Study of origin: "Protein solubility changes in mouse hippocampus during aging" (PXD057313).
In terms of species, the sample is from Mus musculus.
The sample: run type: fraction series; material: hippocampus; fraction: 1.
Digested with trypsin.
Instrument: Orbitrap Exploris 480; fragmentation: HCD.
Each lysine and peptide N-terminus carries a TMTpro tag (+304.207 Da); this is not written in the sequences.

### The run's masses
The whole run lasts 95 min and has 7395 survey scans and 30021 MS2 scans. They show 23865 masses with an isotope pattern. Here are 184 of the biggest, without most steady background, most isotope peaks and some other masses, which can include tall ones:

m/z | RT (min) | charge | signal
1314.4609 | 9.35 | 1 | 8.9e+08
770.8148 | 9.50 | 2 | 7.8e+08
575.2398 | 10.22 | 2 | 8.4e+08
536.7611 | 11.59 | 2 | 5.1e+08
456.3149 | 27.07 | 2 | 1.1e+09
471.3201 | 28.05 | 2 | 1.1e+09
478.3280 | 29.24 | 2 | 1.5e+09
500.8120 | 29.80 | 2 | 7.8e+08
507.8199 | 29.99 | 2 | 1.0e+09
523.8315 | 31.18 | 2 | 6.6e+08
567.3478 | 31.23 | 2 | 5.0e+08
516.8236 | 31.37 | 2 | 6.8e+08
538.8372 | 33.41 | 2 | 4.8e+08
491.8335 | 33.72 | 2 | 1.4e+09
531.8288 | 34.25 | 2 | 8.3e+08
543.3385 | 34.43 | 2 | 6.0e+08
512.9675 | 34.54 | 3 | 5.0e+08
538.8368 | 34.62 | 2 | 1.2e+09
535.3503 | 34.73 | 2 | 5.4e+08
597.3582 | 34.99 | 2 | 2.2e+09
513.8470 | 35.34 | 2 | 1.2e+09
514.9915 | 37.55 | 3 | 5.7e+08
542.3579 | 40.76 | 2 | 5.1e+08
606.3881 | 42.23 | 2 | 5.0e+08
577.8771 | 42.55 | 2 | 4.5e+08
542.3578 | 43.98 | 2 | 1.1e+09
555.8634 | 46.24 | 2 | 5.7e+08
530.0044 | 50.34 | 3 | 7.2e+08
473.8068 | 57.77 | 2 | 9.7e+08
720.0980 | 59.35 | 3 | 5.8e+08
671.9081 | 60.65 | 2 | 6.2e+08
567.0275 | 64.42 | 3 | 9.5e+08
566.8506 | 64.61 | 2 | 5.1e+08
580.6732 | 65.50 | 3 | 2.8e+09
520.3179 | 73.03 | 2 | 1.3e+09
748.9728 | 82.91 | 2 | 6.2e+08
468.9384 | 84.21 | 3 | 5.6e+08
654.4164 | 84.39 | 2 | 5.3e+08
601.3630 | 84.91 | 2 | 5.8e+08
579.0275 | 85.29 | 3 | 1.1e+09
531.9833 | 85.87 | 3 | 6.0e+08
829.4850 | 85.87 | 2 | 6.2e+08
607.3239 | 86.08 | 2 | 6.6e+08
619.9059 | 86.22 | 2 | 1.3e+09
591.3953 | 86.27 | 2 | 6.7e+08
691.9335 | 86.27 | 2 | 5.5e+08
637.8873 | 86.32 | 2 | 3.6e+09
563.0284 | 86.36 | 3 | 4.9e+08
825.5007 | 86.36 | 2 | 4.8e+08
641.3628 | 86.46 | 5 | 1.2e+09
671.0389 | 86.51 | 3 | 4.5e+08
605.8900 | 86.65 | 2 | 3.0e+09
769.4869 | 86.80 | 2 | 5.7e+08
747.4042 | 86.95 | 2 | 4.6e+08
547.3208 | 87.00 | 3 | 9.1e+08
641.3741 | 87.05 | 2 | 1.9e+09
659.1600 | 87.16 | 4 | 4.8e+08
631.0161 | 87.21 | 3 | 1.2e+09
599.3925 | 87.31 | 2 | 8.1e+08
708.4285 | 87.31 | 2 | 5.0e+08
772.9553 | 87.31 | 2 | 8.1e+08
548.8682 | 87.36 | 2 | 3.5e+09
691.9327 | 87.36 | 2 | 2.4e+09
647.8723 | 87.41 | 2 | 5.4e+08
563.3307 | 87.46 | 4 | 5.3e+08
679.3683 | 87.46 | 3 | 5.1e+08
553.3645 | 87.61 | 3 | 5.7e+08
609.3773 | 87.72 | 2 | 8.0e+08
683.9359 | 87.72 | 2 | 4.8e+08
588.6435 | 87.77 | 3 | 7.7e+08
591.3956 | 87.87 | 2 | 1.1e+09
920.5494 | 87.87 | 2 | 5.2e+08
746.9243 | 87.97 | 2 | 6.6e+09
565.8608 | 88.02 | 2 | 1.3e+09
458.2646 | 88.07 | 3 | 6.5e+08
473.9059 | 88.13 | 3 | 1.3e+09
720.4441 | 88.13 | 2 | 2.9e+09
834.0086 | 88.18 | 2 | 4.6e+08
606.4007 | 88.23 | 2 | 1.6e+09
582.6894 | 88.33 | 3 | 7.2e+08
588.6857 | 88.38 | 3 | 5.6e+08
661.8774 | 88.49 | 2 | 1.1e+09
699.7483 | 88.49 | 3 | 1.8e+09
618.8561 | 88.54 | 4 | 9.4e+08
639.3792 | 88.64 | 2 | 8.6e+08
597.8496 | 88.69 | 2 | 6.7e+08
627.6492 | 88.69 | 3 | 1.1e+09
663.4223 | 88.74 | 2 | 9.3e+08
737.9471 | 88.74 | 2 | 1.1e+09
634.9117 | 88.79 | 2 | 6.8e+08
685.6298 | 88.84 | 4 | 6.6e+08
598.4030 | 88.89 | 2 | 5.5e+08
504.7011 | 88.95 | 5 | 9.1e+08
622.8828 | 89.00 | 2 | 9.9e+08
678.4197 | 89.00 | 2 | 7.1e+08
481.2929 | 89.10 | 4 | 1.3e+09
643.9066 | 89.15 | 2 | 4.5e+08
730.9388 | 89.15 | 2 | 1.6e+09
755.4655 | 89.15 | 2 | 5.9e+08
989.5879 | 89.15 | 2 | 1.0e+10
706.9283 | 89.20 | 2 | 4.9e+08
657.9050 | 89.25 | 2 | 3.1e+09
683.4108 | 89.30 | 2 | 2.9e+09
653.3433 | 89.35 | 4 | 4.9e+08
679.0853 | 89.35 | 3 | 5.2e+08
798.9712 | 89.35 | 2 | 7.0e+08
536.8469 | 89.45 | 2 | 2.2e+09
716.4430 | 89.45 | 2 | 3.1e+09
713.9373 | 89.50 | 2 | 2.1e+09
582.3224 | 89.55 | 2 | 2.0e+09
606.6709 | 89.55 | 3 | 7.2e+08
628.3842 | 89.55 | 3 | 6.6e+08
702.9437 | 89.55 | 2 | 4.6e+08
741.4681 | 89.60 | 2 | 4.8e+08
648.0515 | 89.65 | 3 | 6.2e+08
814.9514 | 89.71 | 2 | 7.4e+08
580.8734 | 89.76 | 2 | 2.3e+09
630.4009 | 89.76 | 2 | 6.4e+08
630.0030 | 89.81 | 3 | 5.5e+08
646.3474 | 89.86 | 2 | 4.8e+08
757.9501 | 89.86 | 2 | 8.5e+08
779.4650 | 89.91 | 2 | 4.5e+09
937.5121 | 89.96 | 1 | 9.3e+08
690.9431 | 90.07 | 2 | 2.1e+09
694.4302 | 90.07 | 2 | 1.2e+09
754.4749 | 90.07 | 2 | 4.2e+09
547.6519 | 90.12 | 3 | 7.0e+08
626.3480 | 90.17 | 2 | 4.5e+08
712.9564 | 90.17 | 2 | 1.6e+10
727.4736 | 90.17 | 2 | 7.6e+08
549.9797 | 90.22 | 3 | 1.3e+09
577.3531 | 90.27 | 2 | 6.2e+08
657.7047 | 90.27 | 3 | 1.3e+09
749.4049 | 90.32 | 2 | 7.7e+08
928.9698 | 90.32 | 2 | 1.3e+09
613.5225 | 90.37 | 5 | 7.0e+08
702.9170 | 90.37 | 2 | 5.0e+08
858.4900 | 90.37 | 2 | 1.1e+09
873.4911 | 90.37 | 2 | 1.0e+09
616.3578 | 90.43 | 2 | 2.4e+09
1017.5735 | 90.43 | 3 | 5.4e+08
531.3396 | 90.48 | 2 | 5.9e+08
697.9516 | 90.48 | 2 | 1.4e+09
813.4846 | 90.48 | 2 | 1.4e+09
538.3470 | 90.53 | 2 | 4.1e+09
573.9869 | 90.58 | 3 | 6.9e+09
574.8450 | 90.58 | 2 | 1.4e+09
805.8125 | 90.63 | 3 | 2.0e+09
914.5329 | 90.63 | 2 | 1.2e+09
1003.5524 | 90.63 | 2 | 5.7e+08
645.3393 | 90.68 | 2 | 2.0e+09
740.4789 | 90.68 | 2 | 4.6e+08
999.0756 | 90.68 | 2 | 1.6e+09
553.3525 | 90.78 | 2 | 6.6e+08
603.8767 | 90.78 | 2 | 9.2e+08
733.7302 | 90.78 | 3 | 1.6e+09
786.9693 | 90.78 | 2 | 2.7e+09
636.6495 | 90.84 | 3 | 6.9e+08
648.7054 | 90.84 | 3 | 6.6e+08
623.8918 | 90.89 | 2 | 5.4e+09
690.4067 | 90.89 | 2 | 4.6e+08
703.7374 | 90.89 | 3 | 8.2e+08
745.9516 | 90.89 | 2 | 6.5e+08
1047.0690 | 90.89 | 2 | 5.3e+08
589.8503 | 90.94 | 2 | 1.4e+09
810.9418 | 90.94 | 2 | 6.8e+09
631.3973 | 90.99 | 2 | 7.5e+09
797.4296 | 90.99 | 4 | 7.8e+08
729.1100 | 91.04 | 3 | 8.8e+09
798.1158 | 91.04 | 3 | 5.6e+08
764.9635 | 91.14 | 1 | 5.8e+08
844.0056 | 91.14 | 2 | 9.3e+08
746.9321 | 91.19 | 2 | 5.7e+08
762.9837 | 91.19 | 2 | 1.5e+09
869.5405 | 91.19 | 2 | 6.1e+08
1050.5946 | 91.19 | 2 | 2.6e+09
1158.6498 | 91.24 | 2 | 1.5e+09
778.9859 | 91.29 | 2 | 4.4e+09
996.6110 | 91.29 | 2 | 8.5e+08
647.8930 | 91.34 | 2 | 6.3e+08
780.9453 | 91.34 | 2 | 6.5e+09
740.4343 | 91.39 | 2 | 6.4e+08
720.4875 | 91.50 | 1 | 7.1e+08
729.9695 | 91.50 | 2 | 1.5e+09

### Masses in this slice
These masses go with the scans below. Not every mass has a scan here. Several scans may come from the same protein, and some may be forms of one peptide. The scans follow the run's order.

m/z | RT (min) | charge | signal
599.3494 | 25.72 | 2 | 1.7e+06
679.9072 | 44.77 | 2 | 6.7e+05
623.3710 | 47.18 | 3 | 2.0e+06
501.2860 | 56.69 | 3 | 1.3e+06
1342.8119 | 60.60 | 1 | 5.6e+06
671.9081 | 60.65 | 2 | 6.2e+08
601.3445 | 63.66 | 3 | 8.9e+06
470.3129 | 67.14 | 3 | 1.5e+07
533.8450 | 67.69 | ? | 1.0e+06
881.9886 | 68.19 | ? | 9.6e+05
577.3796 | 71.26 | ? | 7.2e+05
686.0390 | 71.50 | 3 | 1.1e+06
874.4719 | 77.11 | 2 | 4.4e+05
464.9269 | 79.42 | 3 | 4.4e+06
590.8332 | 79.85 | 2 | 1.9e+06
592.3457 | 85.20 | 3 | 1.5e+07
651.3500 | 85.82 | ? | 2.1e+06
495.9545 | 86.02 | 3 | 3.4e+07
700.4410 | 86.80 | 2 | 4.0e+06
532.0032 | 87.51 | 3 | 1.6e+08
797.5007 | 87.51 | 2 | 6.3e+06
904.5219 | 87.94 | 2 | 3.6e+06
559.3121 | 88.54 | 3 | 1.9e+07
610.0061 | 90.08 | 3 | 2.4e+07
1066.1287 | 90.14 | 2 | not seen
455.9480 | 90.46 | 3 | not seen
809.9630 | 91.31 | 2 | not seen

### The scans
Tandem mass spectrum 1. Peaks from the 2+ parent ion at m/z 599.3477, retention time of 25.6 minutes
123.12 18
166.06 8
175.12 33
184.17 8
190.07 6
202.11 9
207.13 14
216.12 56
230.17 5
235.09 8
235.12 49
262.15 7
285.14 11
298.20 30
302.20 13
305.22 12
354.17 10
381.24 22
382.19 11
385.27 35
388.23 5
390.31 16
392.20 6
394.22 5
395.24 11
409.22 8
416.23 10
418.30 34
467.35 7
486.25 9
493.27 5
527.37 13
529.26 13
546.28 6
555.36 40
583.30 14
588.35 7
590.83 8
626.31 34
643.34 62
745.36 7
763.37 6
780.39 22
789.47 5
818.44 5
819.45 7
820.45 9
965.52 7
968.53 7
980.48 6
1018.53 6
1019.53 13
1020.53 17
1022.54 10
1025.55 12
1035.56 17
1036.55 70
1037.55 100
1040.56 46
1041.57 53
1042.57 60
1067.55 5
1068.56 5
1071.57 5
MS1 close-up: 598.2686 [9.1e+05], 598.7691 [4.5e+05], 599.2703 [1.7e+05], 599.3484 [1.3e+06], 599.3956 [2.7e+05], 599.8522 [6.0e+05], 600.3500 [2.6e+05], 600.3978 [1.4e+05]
Possible identities: {"LHPHFSR": 0.99}
Protein: Hexokinase-1 (Hk1, P17710) (or a close relative)
Fragment assignments: 175.12 y1, 262.15 y2, 305.22 cleaved tag, 382.19 y6-17^2, 390.31 a1, 392.20 y3-17, 395.24 b4^2, 409.22 y3, 418.30 b1, 527.37 a2, 529.26 y4-17, 546.28 y4, 555.36 b2, 590.83 prec-17^2, 626.31 y5-17, 643.34 y5, 763.37 y6-17, 780.39 y6, 789.47 b4

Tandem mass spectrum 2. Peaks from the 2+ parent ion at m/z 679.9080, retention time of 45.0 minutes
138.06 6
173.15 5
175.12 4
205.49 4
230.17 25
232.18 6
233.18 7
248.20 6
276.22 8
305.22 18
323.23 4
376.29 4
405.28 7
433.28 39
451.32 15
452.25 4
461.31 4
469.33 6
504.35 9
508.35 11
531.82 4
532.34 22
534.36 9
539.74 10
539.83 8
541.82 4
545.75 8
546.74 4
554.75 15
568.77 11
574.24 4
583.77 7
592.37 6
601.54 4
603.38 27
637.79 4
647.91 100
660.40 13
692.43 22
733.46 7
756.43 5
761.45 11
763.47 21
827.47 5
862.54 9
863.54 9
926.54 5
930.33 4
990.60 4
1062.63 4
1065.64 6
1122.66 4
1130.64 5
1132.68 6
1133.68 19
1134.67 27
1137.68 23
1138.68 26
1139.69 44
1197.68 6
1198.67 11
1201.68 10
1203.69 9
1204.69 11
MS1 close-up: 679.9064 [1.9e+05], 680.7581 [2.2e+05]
Possible identities: {"QVAGTM[+15.9949]K": 0.99}
Protein: ATP synthase F(1) complex subunit alpha, mitochondrial (Atp5f1a, Q03265)
Fragment assignments: 305.22 cleaved tag, 405.28 a1, 433.28 b1, 451.32 y1, 504.35 a2, 532.34 b2, 534.36 y2-64, 603.38 b3, 647.91 prec-64^2, 660.40 b4, 692.43 y4-64, 733.46 a5, 756.43 y4, 761.45 b5, 763.47 y5-64, 827.47 y5, 862.54 y6-64, 863.54 y6-64 isotope, 926.54 y6

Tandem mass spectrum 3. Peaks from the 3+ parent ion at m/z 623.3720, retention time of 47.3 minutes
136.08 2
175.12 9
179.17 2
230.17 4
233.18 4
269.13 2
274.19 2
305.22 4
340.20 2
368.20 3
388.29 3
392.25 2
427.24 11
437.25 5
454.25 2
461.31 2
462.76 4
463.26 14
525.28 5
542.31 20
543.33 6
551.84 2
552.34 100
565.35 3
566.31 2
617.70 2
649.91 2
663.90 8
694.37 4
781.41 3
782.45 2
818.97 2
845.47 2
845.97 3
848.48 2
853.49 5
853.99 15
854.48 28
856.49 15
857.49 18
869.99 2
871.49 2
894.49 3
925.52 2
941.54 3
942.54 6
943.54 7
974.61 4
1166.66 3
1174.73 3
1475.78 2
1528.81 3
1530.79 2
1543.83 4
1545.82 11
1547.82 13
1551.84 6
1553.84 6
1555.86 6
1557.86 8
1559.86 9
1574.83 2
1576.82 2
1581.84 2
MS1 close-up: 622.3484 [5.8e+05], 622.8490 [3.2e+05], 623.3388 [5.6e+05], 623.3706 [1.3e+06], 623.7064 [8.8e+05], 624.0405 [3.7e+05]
Possible identities: {"SSSQSIKPGNVR": 0.99}
Protein: Rho guanine nucleotide exchange factor 11 (Arhgef11, Q68FM7)
Fragment assignments: 175.12 y1, 274.19 y2, 305.22 cleaved tag, 392.25 b1, 427.24 y4-18, 525.28 y5-17, 542.31 y5, 566.31 b3, 617.70 prec-17^3, 663.90 b7^2, 694.37 b4, 781.41 b5, 894.49 b6, 974.61 y6, 1174.73 y8

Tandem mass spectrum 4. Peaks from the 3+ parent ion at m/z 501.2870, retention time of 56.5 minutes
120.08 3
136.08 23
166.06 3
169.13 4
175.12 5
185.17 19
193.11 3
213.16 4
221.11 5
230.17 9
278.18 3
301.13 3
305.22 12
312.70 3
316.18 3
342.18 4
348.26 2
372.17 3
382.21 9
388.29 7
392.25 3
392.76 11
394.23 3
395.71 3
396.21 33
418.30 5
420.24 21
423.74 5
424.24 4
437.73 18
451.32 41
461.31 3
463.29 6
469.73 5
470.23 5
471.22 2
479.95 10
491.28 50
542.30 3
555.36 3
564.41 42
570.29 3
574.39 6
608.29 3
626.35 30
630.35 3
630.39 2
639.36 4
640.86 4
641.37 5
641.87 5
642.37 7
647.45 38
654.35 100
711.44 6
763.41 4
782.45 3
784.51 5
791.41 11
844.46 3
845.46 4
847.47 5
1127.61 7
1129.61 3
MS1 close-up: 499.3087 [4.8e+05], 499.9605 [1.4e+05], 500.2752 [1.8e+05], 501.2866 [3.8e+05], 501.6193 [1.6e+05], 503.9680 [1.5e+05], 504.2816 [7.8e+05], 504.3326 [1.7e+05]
Possible identities: {"DAYHM[+15.9949]LK": 0.99}
Protein: ADP-ribosylation factor-binding protein GGA3 (Gga3, Q8BMI3)
Fragment assignments: 136.08 immonium Y, 301.13 YH internal, 305.22 cleaved tag, 372.17 AYH internal, 392.25 a1, 396.21 b4^2, 420.24 b1, 451.32 y1, 463.29 a2, 469.73 b5^2, 470.23 b5^2 isotope, 479.95 prec-64^3, 491.28 b2, 564.41 y2, 626.35 a3, 647.45 y3-64, 654.35 b3, 711.44 y3, 763.41 a4, 784.51 y4-64, 791.41 b4

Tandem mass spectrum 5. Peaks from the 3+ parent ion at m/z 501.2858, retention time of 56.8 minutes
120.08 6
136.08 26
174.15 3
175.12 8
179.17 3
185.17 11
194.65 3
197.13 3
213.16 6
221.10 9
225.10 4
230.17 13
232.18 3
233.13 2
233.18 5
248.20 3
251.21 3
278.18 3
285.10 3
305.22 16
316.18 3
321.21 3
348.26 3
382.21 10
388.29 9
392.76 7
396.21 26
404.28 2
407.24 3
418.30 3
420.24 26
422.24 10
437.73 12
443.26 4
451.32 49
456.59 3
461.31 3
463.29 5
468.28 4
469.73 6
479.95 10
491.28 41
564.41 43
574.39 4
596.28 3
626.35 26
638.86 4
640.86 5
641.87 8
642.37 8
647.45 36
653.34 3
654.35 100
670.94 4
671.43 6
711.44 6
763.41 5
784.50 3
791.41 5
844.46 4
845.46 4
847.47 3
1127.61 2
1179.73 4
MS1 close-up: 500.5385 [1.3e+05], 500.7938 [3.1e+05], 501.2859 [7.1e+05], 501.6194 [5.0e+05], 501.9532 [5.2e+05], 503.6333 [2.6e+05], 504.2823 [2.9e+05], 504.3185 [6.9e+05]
The same precursor as scan 4 and at about the same time. Shared peaks include that scan's b2, b3, b4, b4^2, b5^2, y1, y2 and y3.
Possible identities: {"DAYHM[+15.9949]LK": 0.98}
Protein: ADP-ribosylation factor-binding protein GGA3 (Gga3, Q8BMI3)
Fragment assignments: 136.08 immonium Y, 285.10 HM[+15.9949] internal, 305.22 cleaved tag, 396.21 b4^2, 420.24 b1, 451.32 y1, 463.29 a2, 469.73 b5^2, 479.95 prec-64^3, 491.28 b2, 564.41 y2, 626.35 a3, 647.45 y3-64, 654.35 b3, 711.44 y3, 763.41 a4, 784.50 y4-64, 791.41 b4

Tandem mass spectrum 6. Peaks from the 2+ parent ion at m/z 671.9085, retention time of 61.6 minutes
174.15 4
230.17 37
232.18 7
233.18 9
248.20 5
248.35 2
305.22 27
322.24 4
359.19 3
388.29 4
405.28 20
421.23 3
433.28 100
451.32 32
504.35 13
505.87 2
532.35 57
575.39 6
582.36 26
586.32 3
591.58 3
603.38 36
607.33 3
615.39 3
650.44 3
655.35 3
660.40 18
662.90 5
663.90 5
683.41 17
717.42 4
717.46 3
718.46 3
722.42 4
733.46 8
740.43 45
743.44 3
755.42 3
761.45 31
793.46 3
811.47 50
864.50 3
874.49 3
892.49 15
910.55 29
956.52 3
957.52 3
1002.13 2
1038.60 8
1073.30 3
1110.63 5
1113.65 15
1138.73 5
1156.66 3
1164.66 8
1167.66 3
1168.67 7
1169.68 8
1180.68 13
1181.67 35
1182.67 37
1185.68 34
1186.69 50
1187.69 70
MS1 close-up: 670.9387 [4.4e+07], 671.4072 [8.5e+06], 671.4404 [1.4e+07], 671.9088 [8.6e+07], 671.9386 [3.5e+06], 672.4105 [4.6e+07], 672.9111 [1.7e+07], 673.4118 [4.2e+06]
Relative to scan 2, the neutral mass is about 16.00 Da lighter. The peaks in common include that scan's b1, b2, b3, b4, b5 and y1. Shifted by that mass: that scan's y4 to 740.43, y5 to 811.47, y6 to 910.55.
Possible identities: {"QVAGTMK": 0.99}
Protein: ATP synthase F(1) complex subunit alpha, mitochondrial (Atp5f1a, Q03265)
Fragment assignments: 305.22 cleaved tag, 405.28 a1, 433.28 b1, 451.32 y1, 504.35 a2, 532.35 b2, 575.39 a3, 582.36 y2, 603.38 b3, 660.40 b4, 662.90 prec-18^2, 683.41 y3, 722.42 y4-18, 733.46 a5, 740.43 y4, 743.44 b5-18, 761.45 b5, 793.46 y5-18, 811.47 y5, 864.50 a6, 874.49 b6-18, 892.49 b6, 910.55 y6

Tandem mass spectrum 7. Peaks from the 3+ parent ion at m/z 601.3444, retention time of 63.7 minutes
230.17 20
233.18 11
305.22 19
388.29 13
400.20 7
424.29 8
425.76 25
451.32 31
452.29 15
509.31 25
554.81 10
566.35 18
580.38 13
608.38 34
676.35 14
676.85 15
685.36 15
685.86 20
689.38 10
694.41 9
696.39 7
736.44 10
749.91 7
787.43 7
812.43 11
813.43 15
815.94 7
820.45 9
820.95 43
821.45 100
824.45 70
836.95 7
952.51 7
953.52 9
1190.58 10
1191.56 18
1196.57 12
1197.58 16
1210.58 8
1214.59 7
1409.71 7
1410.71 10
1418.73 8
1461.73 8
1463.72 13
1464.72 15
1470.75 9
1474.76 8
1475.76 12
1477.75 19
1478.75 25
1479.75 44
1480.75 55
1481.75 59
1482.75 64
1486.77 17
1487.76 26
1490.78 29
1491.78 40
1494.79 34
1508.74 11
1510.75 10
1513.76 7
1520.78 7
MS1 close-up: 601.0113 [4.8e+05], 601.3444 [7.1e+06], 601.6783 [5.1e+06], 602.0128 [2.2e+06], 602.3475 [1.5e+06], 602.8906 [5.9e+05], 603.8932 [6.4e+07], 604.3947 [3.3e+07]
Possible identities: {"FGVQTDRQDK": 0.99}
Protein: Src substrate cortactin (Cttn, Q60598)
Fragment assignments: 305.22 cleaved tag, 424.29 a1, 425.76 y4^2, 451.32 y1, 452.29 b1, 509.31 b2, 554.81 b7^2, 566.35 y2, 580.38 a3, 608.38 b3, 676.35 b9^2, 676.85 b9^2 isotope, 694.41 y3, 736.44 b4, 952.51 b6

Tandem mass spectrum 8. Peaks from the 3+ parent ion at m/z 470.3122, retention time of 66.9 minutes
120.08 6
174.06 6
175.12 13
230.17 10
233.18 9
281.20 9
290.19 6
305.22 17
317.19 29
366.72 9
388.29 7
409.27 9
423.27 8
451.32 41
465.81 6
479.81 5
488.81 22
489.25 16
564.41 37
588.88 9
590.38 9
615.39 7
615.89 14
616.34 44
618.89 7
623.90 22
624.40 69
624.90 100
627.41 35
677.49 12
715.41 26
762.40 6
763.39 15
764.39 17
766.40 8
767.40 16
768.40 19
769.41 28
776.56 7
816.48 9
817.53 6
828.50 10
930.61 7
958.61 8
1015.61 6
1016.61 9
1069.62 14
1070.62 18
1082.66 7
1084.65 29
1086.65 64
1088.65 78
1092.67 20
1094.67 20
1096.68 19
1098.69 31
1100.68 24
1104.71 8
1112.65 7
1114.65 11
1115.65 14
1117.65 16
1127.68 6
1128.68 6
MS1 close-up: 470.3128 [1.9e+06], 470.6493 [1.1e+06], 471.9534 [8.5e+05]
Possible identities: {"GRDVILK": 0.95}
Protein: Neural cell adhesion molecule 1 (Ncam1, P13595)
Fragment assignments: 305.22 cleaved tag, 317.19 b3^2, 366.72 b4^2, 423.27 b5^2, 451.32 y1, 479.81 b6^2, 564.41 y2, 616.34 b3-17, 677.49 y3, 715.41 b4-17, 776.56 y4, 828.50 b5-17, 930.61 a6, 958.61 b6

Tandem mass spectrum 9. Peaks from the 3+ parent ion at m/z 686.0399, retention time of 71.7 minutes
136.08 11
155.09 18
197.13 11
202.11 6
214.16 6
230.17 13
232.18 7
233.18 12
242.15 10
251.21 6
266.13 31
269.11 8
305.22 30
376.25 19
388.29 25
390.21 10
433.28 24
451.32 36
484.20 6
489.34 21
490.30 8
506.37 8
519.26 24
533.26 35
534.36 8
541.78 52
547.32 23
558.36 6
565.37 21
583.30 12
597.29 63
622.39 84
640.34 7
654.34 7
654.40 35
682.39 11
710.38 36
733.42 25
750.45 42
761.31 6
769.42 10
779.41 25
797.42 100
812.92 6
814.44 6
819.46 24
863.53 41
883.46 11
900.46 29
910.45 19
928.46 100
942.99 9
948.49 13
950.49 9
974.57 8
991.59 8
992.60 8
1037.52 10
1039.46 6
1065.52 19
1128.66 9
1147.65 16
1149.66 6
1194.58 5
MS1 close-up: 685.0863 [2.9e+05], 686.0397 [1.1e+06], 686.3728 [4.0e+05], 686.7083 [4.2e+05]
Possible identities: {"QGGYSMHQLQGNK": 0.99}
Protein: Arf-GAP with SH3 domain, ANK repeat and PH domain-containing protein 1 (Asap1, Q9QWY8)
Fragment assignments: 136.08 immonium Y, 214.16 QL-28 internal, 242.15 QL internal, 266.13 HQ internal, 269.11 MH internal, 305.22 cleaved tag, 433.28 b1, 451.32 y1, 484.20 SMHQ internal, 490.30 b2, 533.26 b7^2, 547.32 b3, 565.37 y2, 597.29 b8^2, 622.39 y3, 682.39 a4, 710.38 b4, 733.42 y4-17, 750.45 y4, 769.42 a5, 779.41 b5-18, 797.42 b5, 863.53 y5, 900.46 a6, 910.45 b6-18, 928.46 b6, 974.57 y6-17, 991.59 y6, 992.60 y6 isotope, 1037.52 a7, 1065.52 b7, 1128.66 y7

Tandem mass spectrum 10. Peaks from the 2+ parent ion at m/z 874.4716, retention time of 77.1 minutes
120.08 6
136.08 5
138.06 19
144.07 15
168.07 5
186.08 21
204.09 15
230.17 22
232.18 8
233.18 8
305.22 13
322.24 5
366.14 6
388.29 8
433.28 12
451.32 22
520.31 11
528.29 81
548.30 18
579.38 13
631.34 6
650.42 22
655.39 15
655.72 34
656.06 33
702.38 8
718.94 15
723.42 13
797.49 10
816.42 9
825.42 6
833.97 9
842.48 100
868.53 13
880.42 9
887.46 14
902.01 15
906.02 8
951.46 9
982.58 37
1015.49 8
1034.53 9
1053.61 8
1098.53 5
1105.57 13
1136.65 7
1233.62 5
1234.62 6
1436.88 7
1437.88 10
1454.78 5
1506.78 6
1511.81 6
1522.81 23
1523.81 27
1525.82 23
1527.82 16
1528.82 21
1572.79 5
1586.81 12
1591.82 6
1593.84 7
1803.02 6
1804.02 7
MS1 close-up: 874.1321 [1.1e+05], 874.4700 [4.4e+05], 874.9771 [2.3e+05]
Possible identities: {"QDM[+15.9949]ANAFAQK": 0.99}
Protein: a variant or close relative of Engulfment and cell motility protein 2 (Elmo2, Q8BHL5)
Fragment assignments: 120.08 immonium F, 305.22 cleaved tag, 433.28 b1, 451.32 y1, 520.31 a2, 548.30 b2, 579.38 y2, 631.34 b3-64, 650.42 y3, 702.38 b4-64, 797.49 y4, 816.42 b5-64, 842.48 prec-64^2, 868.53 y5, 880.42 b5, 887.46 b6-64, 951.46 b6, 982.58 y6, 1034.53 b7-64, 1053.61 y7, 1098.53 b7, 1105.57 b8-64, 1136.65 y8-64, 1233.62 b9-64, 1234.62 b9-64 isotope

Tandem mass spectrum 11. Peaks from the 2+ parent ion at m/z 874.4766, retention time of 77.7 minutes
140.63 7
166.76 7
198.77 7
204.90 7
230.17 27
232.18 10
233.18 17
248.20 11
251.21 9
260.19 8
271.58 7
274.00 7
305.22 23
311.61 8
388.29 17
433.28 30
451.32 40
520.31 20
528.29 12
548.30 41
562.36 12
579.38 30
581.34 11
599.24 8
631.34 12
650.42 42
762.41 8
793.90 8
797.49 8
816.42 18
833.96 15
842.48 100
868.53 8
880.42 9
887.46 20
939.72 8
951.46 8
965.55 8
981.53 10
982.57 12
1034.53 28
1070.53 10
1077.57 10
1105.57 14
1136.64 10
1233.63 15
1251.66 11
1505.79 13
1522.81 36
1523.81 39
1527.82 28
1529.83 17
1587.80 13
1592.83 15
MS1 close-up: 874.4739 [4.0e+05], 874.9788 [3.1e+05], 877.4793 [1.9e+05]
The same precursor as scan 10. Shared peaks include scan 10's b5, b6, y1, y2, y3, y4, y5 and y6.
Possible identities: {"QDM[+15.9949]ANAFAQK": 0.99}
Protein: a variant or close relative of Engulfment and cell motility protein 2 (Elmo2, Q8BHL5)
Fragment assignments: 305.22 cleaved tag, 433.28 b1, 451.32 y1, 520.31 a2, 548.30 b2, 562.36 y2-17, 579.38 y2, 631.34 b3-64, 650.42 y3, 797.49 y4, 816.42 b5-64, 842.48 prec-64^2, 868.53 y5, 880.42 b5, 887.46 b6-64, 951.46 b6, 965.55 y6-17, 982.57 y6, 1034.53 b7-64, 1105.57 b8-64, 1136.64 y8-64, 1233.63 b9-64

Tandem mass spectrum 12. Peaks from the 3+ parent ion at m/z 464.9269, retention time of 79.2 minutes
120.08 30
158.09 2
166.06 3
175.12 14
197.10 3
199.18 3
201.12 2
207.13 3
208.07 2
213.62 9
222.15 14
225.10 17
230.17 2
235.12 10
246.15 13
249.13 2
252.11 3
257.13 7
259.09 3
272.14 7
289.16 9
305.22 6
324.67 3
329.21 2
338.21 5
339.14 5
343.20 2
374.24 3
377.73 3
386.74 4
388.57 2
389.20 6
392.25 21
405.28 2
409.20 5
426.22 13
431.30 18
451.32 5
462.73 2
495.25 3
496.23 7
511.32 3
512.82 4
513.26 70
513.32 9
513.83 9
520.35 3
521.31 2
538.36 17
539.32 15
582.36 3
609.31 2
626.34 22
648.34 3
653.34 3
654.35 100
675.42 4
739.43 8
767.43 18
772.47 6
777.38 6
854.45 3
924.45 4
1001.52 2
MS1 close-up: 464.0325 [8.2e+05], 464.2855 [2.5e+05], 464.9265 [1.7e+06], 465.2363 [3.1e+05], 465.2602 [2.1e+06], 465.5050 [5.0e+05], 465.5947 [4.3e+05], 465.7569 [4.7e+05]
Possible identities: {"SFDLISHNR": 0.99}
Protein: Arf-GAP with SH3 domain, ANK repeat and PH domain-containing protein 1 (Asap1, Q9QWY8)
Fragment assignments: 120.08 immonium F, 158.09 y1-17, 175.12 y1, 197.10 SH-28 internal, 201.12 IS internal, 213.62 y3^2, 225.10 SH internal, 252.11 HN internal, 257.13 y4^2, 272.14 y2-17, 289.16 y2, 305.22 cleaved tag, 339.14 SHN internal, 392.25 b1, 409.20 y3-17, 426.22 y3, 495.25 y4-18, 496.23 y4-17, 511.32 a2, 513.26 y4, 521.31 b2-18, 539.32 b2, 609.31 y5-17, 626.34 y5, 654.35 b3, 739.43 y6, 767.43 b4, 854.45 y7, 1001.52 y8

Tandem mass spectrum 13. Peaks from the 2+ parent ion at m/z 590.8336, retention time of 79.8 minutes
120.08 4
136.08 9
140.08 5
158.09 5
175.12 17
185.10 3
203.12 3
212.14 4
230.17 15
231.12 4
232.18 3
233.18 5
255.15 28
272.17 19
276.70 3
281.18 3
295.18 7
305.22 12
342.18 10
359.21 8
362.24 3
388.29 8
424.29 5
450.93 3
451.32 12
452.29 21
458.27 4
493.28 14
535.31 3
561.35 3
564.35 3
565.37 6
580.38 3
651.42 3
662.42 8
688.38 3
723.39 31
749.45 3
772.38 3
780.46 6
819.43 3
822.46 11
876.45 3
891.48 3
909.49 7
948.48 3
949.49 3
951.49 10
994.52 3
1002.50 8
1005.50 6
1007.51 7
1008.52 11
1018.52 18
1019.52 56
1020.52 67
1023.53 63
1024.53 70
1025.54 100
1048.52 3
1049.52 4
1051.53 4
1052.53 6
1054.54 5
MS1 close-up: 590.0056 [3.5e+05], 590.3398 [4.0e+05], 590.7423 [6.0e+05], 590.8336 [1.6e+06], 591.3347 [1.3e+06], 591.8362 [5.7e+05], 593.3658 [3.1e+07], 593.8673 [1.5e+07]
Possible identities: {"GMVMVSPR": 0.99}
Protein: GTP-binding protein 1 (Gtpbp1, O08582)
Fragment assignments: 158.09 y1-17, 175.12 y1, 255.15 y2-17, 272.17 y2, 305.22 cleaved tag, 342.18 y3-17, 359.21 y3, 362.24 b1, 458.27 y4, 493.28 b2, 564.35 a3, 688.38 y6, 723.39 b4, 819.43 y7, 822.46 b5, 891.48 b6-18, 909.49 b6

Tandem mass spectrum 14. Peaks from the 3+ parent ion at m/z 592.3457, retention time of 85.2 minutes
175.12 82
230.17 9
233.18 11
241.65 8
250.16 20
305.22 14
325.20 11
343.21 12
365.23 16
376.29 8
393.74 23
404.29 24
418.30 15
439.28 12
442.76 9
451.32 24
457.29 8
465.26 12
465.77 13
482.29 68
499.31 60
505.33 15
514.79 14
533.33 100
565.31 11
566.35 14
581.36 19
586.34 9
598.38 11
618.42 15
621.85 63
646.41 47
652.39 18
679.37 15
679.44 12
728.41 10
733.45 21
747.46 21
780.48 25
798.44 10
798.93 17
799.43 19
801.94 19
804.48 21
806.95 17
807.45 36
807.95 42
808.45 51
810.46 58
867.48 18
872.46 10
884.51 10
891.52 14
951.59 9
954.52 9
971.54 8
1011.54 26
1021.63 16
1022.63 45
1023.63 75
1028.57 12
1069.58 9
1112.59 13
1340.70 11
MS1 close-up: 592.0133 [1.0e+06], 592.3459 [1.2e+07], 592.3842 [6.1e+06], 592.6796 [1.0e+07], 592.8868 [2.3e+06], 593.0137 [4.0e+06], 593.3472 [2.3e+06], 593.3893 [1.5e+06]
Possible identities: {"LDLTGSGGTAVPARR": 0.99}
Protein: Heat shock 70 kDa protein 12A (Hspa12a, Q8K0U4)
Fragment assignments: 175.12 y1, 241.65 y4-17^2, 250.16 y4^2, 305.22 cleaved tag, 325.20 PAR internal, 418.30 b1, 442.76 y9^2, 482.29 y4-17, 499.31 y4, 505.33 a2, 514.79 y11^2, 533.33 b2, 565.31 y12^2, 581.36 y5-17, 586.34 prec-18^3, 598.38 y5, 618.42 a3, 621.85 y13^2, 646.41 b3, 652.39 y6-17, 679.37 y14^2, 747.46 b4, 804.48 b5, 810.46 y8-17, 867.48 y9-17, 884.51 y9, 891.52 b6, 954.52 y10-17, 971.54 y10, 1011.54 y11-17, 1028.57 y11, 1112.59 y12-17, 1340.70 y14-17

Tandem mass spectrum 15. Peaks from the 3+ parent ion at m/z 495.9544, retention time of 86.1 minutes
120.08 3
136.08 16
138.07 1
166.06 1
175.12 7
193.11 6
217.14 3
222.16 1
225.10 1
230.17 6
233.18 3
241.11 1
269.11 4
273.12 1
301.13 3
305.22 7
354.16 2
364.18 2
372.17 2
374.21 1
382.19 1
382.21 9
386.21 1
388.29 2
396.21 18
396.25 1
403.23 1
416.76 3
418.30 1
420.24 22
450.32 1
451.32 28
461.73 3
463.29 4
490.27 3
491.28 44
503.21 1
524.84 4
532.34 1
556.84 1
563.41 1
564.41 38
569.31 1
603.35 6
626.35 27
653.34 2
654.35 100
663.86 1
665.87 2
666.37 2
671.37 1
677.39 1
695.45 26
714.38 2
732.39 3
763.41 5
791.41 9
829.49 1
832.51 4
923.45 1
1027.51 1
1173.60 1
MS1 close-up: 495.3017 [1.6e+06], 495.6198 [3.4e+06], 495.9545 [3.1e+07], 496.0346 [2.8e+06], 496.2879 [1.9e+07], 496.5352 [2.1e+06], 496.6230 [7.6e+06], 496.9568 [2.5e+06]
Compared with scan 5, this peptide measures about 15.99 Da lighter. The peaks in common include that scan's b1, b2, b3, b4, b4^2, y1 and y2. Moved by the same mass, divided by the ion's charge: scan 5's b5^2 to 461.73, y3 to 695.45.
Possible identities: {"DAYHMLK": 0.99}
Protein: ADP-ribosylation factor-binding protein GGA3 (Gga3, Q8BMI3)
Fragment assignments: 136.08 immonium Y, 241.11 HM-28 internal, 269.11 HM internal, 301.13 YH internal, 305.22 cleaved tag, 372.17 AYH internal, 382.19 HML internal, 396.21 b4^2, 416.76 y4^2, 420.24 b1, 451.32 y1, 461.73 b5^2, 463.29 a2, 491.28 b2, 503.21 AYHM internal, 564.41 y2, 626.35 a3, 654.35 b3, 695.45 y3, 763.41 a4, 791.41 b4, 832.51 y4

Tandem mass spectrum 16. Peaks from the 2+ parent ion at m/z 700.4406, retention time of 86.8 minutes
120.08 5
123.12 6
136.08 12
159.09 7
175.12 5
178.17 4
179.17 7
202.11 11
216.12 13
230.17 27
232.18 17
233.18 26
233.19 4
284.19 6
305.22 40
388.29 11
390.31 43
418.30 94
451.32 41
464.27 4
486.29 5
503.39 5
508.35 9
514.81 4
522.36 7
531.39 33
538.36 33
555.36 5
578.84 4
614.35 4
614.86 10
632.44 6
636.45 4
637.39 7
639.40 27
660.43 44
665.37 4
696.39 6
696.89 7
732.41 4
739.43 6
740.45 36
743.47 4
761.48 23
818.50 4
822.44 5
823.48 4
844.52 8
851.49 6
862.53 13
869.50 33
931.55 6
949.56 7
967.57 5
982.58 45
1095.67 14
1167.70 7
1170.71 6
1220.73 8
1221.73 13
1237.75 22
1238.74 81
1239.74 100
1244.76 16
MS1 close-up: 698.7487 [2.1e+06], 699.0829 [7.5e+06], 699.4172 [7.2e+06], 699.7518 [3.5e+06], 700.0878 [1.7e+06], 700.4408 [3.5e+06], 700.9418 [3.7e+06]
Possible identities: {"IIETTSK": 0.99}
Protein: A-kinase anchor protein SPHKAP (Sphkap, Q6NSW3)
Fragment assignments: 305.22 cleaved tag, 390.31 a1, 418.30 b1, 451.32 y1, 503.39 a2, 531.39 b2, 538.36 y2, 632.44 a3, 639.40 y3, 660.43 b3, 740.45 y4, 743.47 b4-18, 761.48 b4, 844.52 b5-18, 851.49 y5-18, 862.53 b5, 869.50 y5, 931.55 b6-18, 949.56 b6, 982.58 y6

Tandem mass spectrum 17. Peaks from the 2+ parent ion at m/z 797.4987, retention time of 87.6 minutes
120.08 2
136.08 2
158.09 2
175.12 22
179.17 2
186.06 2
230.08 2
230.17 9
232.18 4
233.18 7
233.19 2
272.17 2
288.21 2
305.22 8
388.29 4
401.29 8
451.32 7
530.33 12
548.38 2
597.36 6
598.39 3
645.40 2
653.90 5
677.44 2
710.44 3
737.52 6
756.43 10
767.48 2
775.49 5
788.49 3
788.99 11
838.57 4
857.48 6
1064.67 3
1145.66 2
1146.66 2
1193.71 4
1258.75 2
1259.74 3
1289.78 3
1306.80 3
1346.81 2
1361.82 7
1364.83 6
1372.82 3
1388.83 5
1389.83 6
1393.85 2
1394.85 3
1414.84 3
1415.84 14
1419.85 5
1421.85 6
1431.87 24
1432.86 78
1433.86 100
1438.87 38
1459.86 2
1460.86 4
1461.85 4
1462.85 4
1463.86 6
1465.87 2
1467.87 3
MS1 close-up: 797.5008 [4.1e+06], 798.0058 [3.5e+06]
Possible identities: {"KTPEELLR": 0.99}
Protein: Charged multivesicular body protein 2a (Chmp2a, Q9DB34)
Fragment assignments: 158.09 y1-17, 175.12 y1, 288.21 y2, 305.22 cleaved tag, 401.29 y3, 530.33 y4, 597.36 b5^2, 653.90 b6^2, 710.44 b7^2, 737.52 b1, 756.43 y6, 788.49 prec-18^2, 788.99 prec-17^2, 838.57 b2, 857.48 y7, 1064.67 b4, 1193.71 b5, 1306.80 b6

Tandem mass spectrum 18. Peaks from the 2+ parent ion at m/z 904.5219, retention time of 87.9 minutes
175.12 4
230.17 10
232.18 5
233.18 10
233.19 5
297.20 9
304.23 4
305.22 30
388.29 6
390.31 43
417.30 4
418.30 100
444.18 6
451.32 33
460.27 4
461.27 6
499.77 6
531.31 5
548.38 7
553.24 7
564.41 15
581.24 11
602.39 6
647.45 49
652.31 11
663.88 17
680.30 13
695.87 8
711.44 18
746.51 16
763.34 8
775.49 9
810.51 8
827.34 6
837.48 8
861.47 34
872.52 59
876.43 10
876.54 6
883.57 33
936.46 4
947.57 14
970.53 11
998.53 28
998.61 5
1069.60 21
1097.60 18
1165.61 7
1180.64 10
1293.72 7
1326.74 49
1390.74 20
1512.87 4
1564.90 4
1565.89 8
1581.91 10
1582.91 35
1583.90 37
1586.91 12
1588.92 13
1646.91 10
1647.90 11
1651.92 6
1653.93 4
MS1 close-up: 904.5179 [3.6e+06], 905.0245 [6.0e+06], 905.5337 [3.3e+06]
Possible identities: {"LPSGSDHVM[+15.9949]LK": 0.99}
Protein: Neural cell adhesion molecule 1 (Ncam1, P13595)
Fragment assignments: 305.22 cleaved tag, 390.31 a1, 418.30 b1, 444.18 PSGSD internal, 451.32 y1, 499.77 b7^2, 564.41 y2, 581.24 PSGSDH internal, 602.39 b3, 647.45 y3-64, 663.88 y10-64^2, 695.87 y10^2, 711.44 y3, 746.51 y4-64, 810.51 y4, 861.47 b6, 872.52 prec-64^2, 883.57 y5-64, 947.57 y5, 970.53 a7, 998.53 b7, 998.61 y6-64, 1069.60 a8, 1097.60 b8, 1180.64 b9-64, 1293.72 b10-64, 1326.74 y10-64, 1390.74 y10

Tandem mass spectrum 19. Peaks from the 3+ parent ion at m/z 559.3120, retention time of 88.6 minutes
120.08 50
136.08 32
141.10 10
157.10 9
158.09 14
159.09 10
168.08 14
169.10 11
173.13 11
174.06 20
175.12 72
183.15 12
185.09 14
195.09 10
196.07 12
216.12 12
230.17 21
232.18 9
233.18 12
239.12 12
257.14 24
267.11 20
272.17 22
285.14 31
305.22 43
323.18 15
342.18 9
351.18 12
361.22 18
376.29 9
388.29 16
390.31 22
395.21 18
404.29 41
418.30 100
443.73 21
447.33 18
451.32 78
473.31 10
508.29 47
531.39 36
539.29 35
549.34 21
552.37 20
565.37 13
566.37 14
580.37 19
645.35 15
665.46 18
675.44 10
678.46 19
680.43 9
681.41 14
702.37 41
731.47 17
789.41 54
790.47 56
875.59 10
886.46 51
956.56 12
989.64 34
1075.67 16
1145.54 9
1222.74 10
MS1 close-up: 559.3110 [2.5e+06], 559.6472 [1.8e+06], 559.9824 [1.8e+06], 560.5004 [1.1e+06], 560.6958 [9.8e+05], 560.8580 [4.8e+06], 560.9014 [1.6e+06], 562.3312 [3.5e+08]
Possible identities: {"IISGDPSGHFSVR": 0.99}
Protein: Cadherin-4 (Cdh4, P39038)
Fragment assignments: 120.08 immonium F, 157.10 PS-28 internal, 158.09 y1-17, 175.12 y1, 185.09 PS internal, 195.09 GH internal, 257.14 HF-28 internal, 285.14 HF internal, 305.22 cleaved tag, 323.18 y5^2, 361.22 y3, 390.31 a1, 395.21 y7^2, 418.30 b1, 443.73 y8^2, 508.29 y4, 531.39 b2, 645.35 y5, 675.44 b4, 702.37 y6, 789.41 y7, 790.47 b5, 886.46 y8, 1145.54 y11

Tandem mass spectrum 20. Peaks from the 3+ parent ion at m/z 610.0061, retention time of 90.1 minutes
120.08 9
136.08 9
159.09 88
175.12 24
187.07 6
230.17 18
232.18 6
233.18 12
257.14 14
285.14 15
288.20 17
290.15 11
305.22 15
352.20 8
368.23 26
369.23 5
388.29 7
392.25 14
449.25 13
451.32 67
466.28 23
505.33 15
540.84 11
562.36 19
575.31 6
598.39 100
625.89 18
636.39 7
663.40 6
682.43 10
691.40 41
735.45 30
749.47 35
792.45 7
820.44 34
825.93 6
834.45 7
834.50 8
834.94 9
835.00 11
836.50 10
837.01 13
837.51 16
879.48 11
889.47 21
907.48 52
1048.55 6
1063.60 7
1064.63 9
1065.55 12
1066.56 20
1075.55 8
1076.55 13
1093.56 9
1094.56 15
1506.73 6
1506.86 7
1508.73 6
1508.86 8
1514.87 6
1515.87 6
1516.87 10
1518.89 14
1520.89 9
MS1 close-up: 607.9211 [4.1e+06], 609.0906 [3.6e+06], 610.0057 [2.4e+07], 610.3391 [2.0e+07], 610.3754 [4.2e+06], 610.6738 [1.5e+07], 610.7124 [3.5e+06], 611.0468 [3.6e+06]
Possible identities: {"SLGEESWHFK": 0.99}
Protein: Neural cell adhesion molecule 1 (Ncam1, P13595)
Fragment assignments: 120.08 immonium F, 159.09 immonium W, 187.07 GE internal, 257.14 HF-28 internal, 285.14 HF internal, 305.22 cleaved tag, 368.23 y3^2, 392.25 b1, 451.32 y1, 505.33 b2, 562.36 b3, 598.39 y2, 663.40 a4, 691.40 b4, 735.45 y3, 792.45 a5, 820.44 b5, 879.48 a6, 889.47 b6-18, 907.48 b6, 1075.55 b7-18, 1093.56 b7

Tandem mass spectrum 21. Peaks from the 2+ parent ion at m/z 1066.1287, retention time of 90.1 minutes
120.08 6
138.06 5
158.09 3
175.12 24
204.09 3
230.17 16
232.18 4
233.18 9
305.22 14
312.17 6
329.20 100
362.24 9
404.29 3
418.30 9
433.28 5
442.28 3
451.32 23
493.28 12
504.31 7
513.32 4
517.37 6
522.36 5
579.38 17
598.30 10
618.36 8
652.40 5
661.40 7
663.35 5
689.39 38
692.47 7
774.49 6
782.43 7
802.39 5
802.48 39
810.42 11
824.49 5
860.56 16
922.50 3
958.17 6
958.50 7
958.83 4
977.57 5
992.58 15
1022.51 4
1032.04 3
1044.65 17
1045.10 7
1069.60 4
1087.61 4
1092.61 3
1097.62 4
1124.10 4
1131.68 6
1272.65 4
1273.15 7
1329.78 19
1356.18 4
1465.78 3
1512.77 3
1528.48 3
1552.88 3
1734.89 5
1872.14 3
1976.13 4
Possible identities: {"GAAGGALPTSPSPALGAK": 0.99}
Protein: Inactive phospholipase C-like protein 2 (Plcl2, Q8K394)
Fragment assignments: 305.22 cleaved tag, 362.24 b1, 433.28 b2, 451.32 y1, 504.31 b3, 522.36 y2, 579.38 y3, 618.36 b5, 661.40 a6, 689.39 b6, 692.47 y4, 774.49 a7, 802.48 b7, 860.56 y6, 1044.65 y8, 1069.60 b10-18, 1087.61 b10, 1131.68 y9, 1329.78 y11, 1552.88 b15

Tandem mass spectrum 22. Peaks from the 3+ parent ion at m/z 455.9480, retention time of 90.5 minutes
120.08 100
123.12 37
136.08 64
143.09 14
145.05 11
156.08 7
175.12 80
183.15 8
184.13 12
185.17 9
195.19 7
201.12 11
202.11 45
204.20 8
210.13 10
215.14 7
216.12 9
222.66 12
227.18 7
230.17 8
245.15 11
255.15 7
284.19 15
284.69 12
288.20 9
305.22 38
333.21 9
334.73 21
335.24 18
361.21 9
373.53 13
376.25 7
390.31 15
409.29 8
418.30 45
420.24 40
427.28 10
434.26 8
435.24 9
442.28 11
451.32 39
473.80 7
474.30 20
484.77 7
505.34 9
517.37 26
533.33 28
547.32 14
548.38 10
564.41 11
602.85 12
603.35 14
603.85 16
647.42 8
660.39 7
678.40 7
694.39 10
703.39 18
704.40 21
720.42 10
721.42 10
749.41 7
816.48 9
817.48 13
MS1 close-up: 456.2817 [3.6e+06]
Possible identities: {"DIIFELRR": 0.95}
Protein: Engulfment and cell motility protein 2 (Elmo2, Q8BHL5) (or a close relative)
Fragment assignments: 120.08 immonium F, 175.12 y1, 222.66 y3^2, 305.22 cleaved tag, 420.24 b1, 427.28 y3-17, 473.80 y7^2, 505.34 a2, 533.33 b2, 703.39 y5-17, 720.42 y5, 816.48 y6-17

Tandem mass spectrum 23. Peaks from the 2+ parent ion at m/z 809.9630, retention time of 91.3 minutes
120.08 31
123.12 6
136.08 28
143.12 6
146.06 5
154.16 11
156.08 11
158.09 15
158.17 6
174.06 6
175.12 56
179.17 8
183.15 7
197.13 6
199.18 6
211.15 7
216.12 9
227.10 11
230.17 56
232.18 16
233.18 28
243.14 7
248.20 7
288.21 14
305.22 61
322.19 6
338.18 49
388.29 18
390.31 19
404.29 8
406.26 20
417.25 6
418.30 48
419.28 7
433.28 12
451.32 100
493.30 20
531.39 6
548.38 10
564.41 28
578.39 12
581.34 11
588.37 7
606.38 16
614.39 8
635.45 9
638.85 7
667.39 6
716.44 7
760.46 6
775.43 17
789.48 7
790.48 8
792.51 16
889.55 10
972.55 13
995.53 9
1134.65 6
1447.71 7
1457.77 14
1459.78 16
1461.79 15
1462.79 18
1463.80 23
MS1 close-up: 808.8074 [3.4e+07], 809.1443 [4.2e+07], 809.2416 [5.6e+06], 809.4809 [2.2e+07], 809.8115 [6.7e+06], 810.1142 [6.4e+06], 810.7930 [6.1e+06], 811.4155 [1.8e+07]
Possible identities: {"NLDLLSQLNER": 0.40, "anything else": 0.60}
Protein: Rab5 GDP/GTP exchange factor (Rabgef1, Q9JM13), if the peptide is right
Fragment assignments: 158.09 y1-17, 175.12 y1, 305.22 cleaved tag, 760.46 b4, 972.55 y8

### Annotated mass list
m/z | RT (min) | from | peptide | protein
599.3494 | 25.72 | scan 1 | LHPHFSR | Hk1 (or a close relative)
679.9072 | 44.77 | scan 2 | QVAGTM[+15.9949]K | Atp5f1a
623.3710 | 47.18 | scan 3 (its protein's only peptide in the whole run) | SSSQSIKPGNVR | Arhgef11 (rests on one peptide)
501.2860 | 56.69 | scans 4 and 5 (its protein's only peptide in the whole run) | DAYHM[+15.9949]LK | Gga3 (rests on one peptide)
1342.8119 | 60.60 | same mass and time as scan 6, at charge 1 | QVAGTMK | Atp5f1a
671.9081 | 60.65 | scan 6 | QVAGTMK | Atp5f1a
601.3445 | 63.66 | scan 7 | FGVQTDRQDK | Cttn
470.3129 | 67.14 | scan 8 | GRDVILK | Ncam1
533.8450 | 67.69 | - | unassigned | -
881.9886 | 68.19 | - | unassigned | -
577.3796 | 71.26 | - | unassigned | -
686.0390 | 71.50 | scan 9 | QGGYSMHQLQGNK | Asap1
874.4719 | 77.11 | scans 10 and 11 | QDM[+15.9949]ANAFAQK | a variant or close relative of Elmo2
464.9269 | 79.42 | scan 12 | SFDLISHNR | Asap1
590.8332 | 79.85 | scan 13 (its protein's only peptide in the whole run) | GMVMVSPR | Gtpbp1 (rests on one peptide)
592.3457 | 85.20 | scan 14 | LDLTGSGGTAVPARR | Hspa12a
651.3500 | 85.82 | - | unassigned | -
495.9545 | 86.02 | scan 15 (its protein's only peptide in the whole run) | DAYHMLK | Gga3 (rests on one peptide)
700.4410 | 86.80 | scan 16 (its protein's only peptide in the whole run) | IIETTSK | Sphkap (rests on one peptide)
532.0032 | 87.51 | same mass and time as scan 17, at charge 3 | KTPEELLR | Chmp2a
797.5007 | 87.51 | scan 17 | KTPEELLR | Chmp2a
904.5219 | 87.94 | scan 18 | LPSGSDHVM[+15.9949]LK | Ncam1
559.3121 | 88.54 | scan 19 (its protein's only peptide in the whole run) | IISGDPSGHFSVR | Cdh4 (rests on one peptide)
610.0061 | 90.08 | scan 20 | SLGEESWHFK | Ncam1
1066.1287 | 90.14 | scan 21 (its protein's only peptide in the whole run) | GAAGGALPTSPSPALGAK | Plcl2 (rests on one peptide)
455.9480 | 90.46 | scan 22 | DIIFELRR | Elmo2 (or a close relative)
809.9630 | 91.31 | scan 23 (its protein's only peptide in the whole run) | NLDLLSQLNER (only a guess) | Rabgef1, if the peptide is right (rests on one peptide)

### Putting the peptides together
- Scans 8, 18 and 20: 3 peptides of Neural cell adhesion molecule 1 (Ncam1, P13595). These scans cover residues 155-161, 540-549 and 652-662 of its 1115 residues.
- Scans 9 and 12: 2 peptides of Arf-GAP with SH3 domain, ANK repeat and PH domain-containing protein 1 (Asap1, Q9QWY8). These scans cover residues 324-336 and 399-407 of its 1147 residues.
- Scans 10, 11 and 22: 2 peptides of Engulfment and cell motility protein 2 (Elmo2, Q8BHL5) or of its close relatives.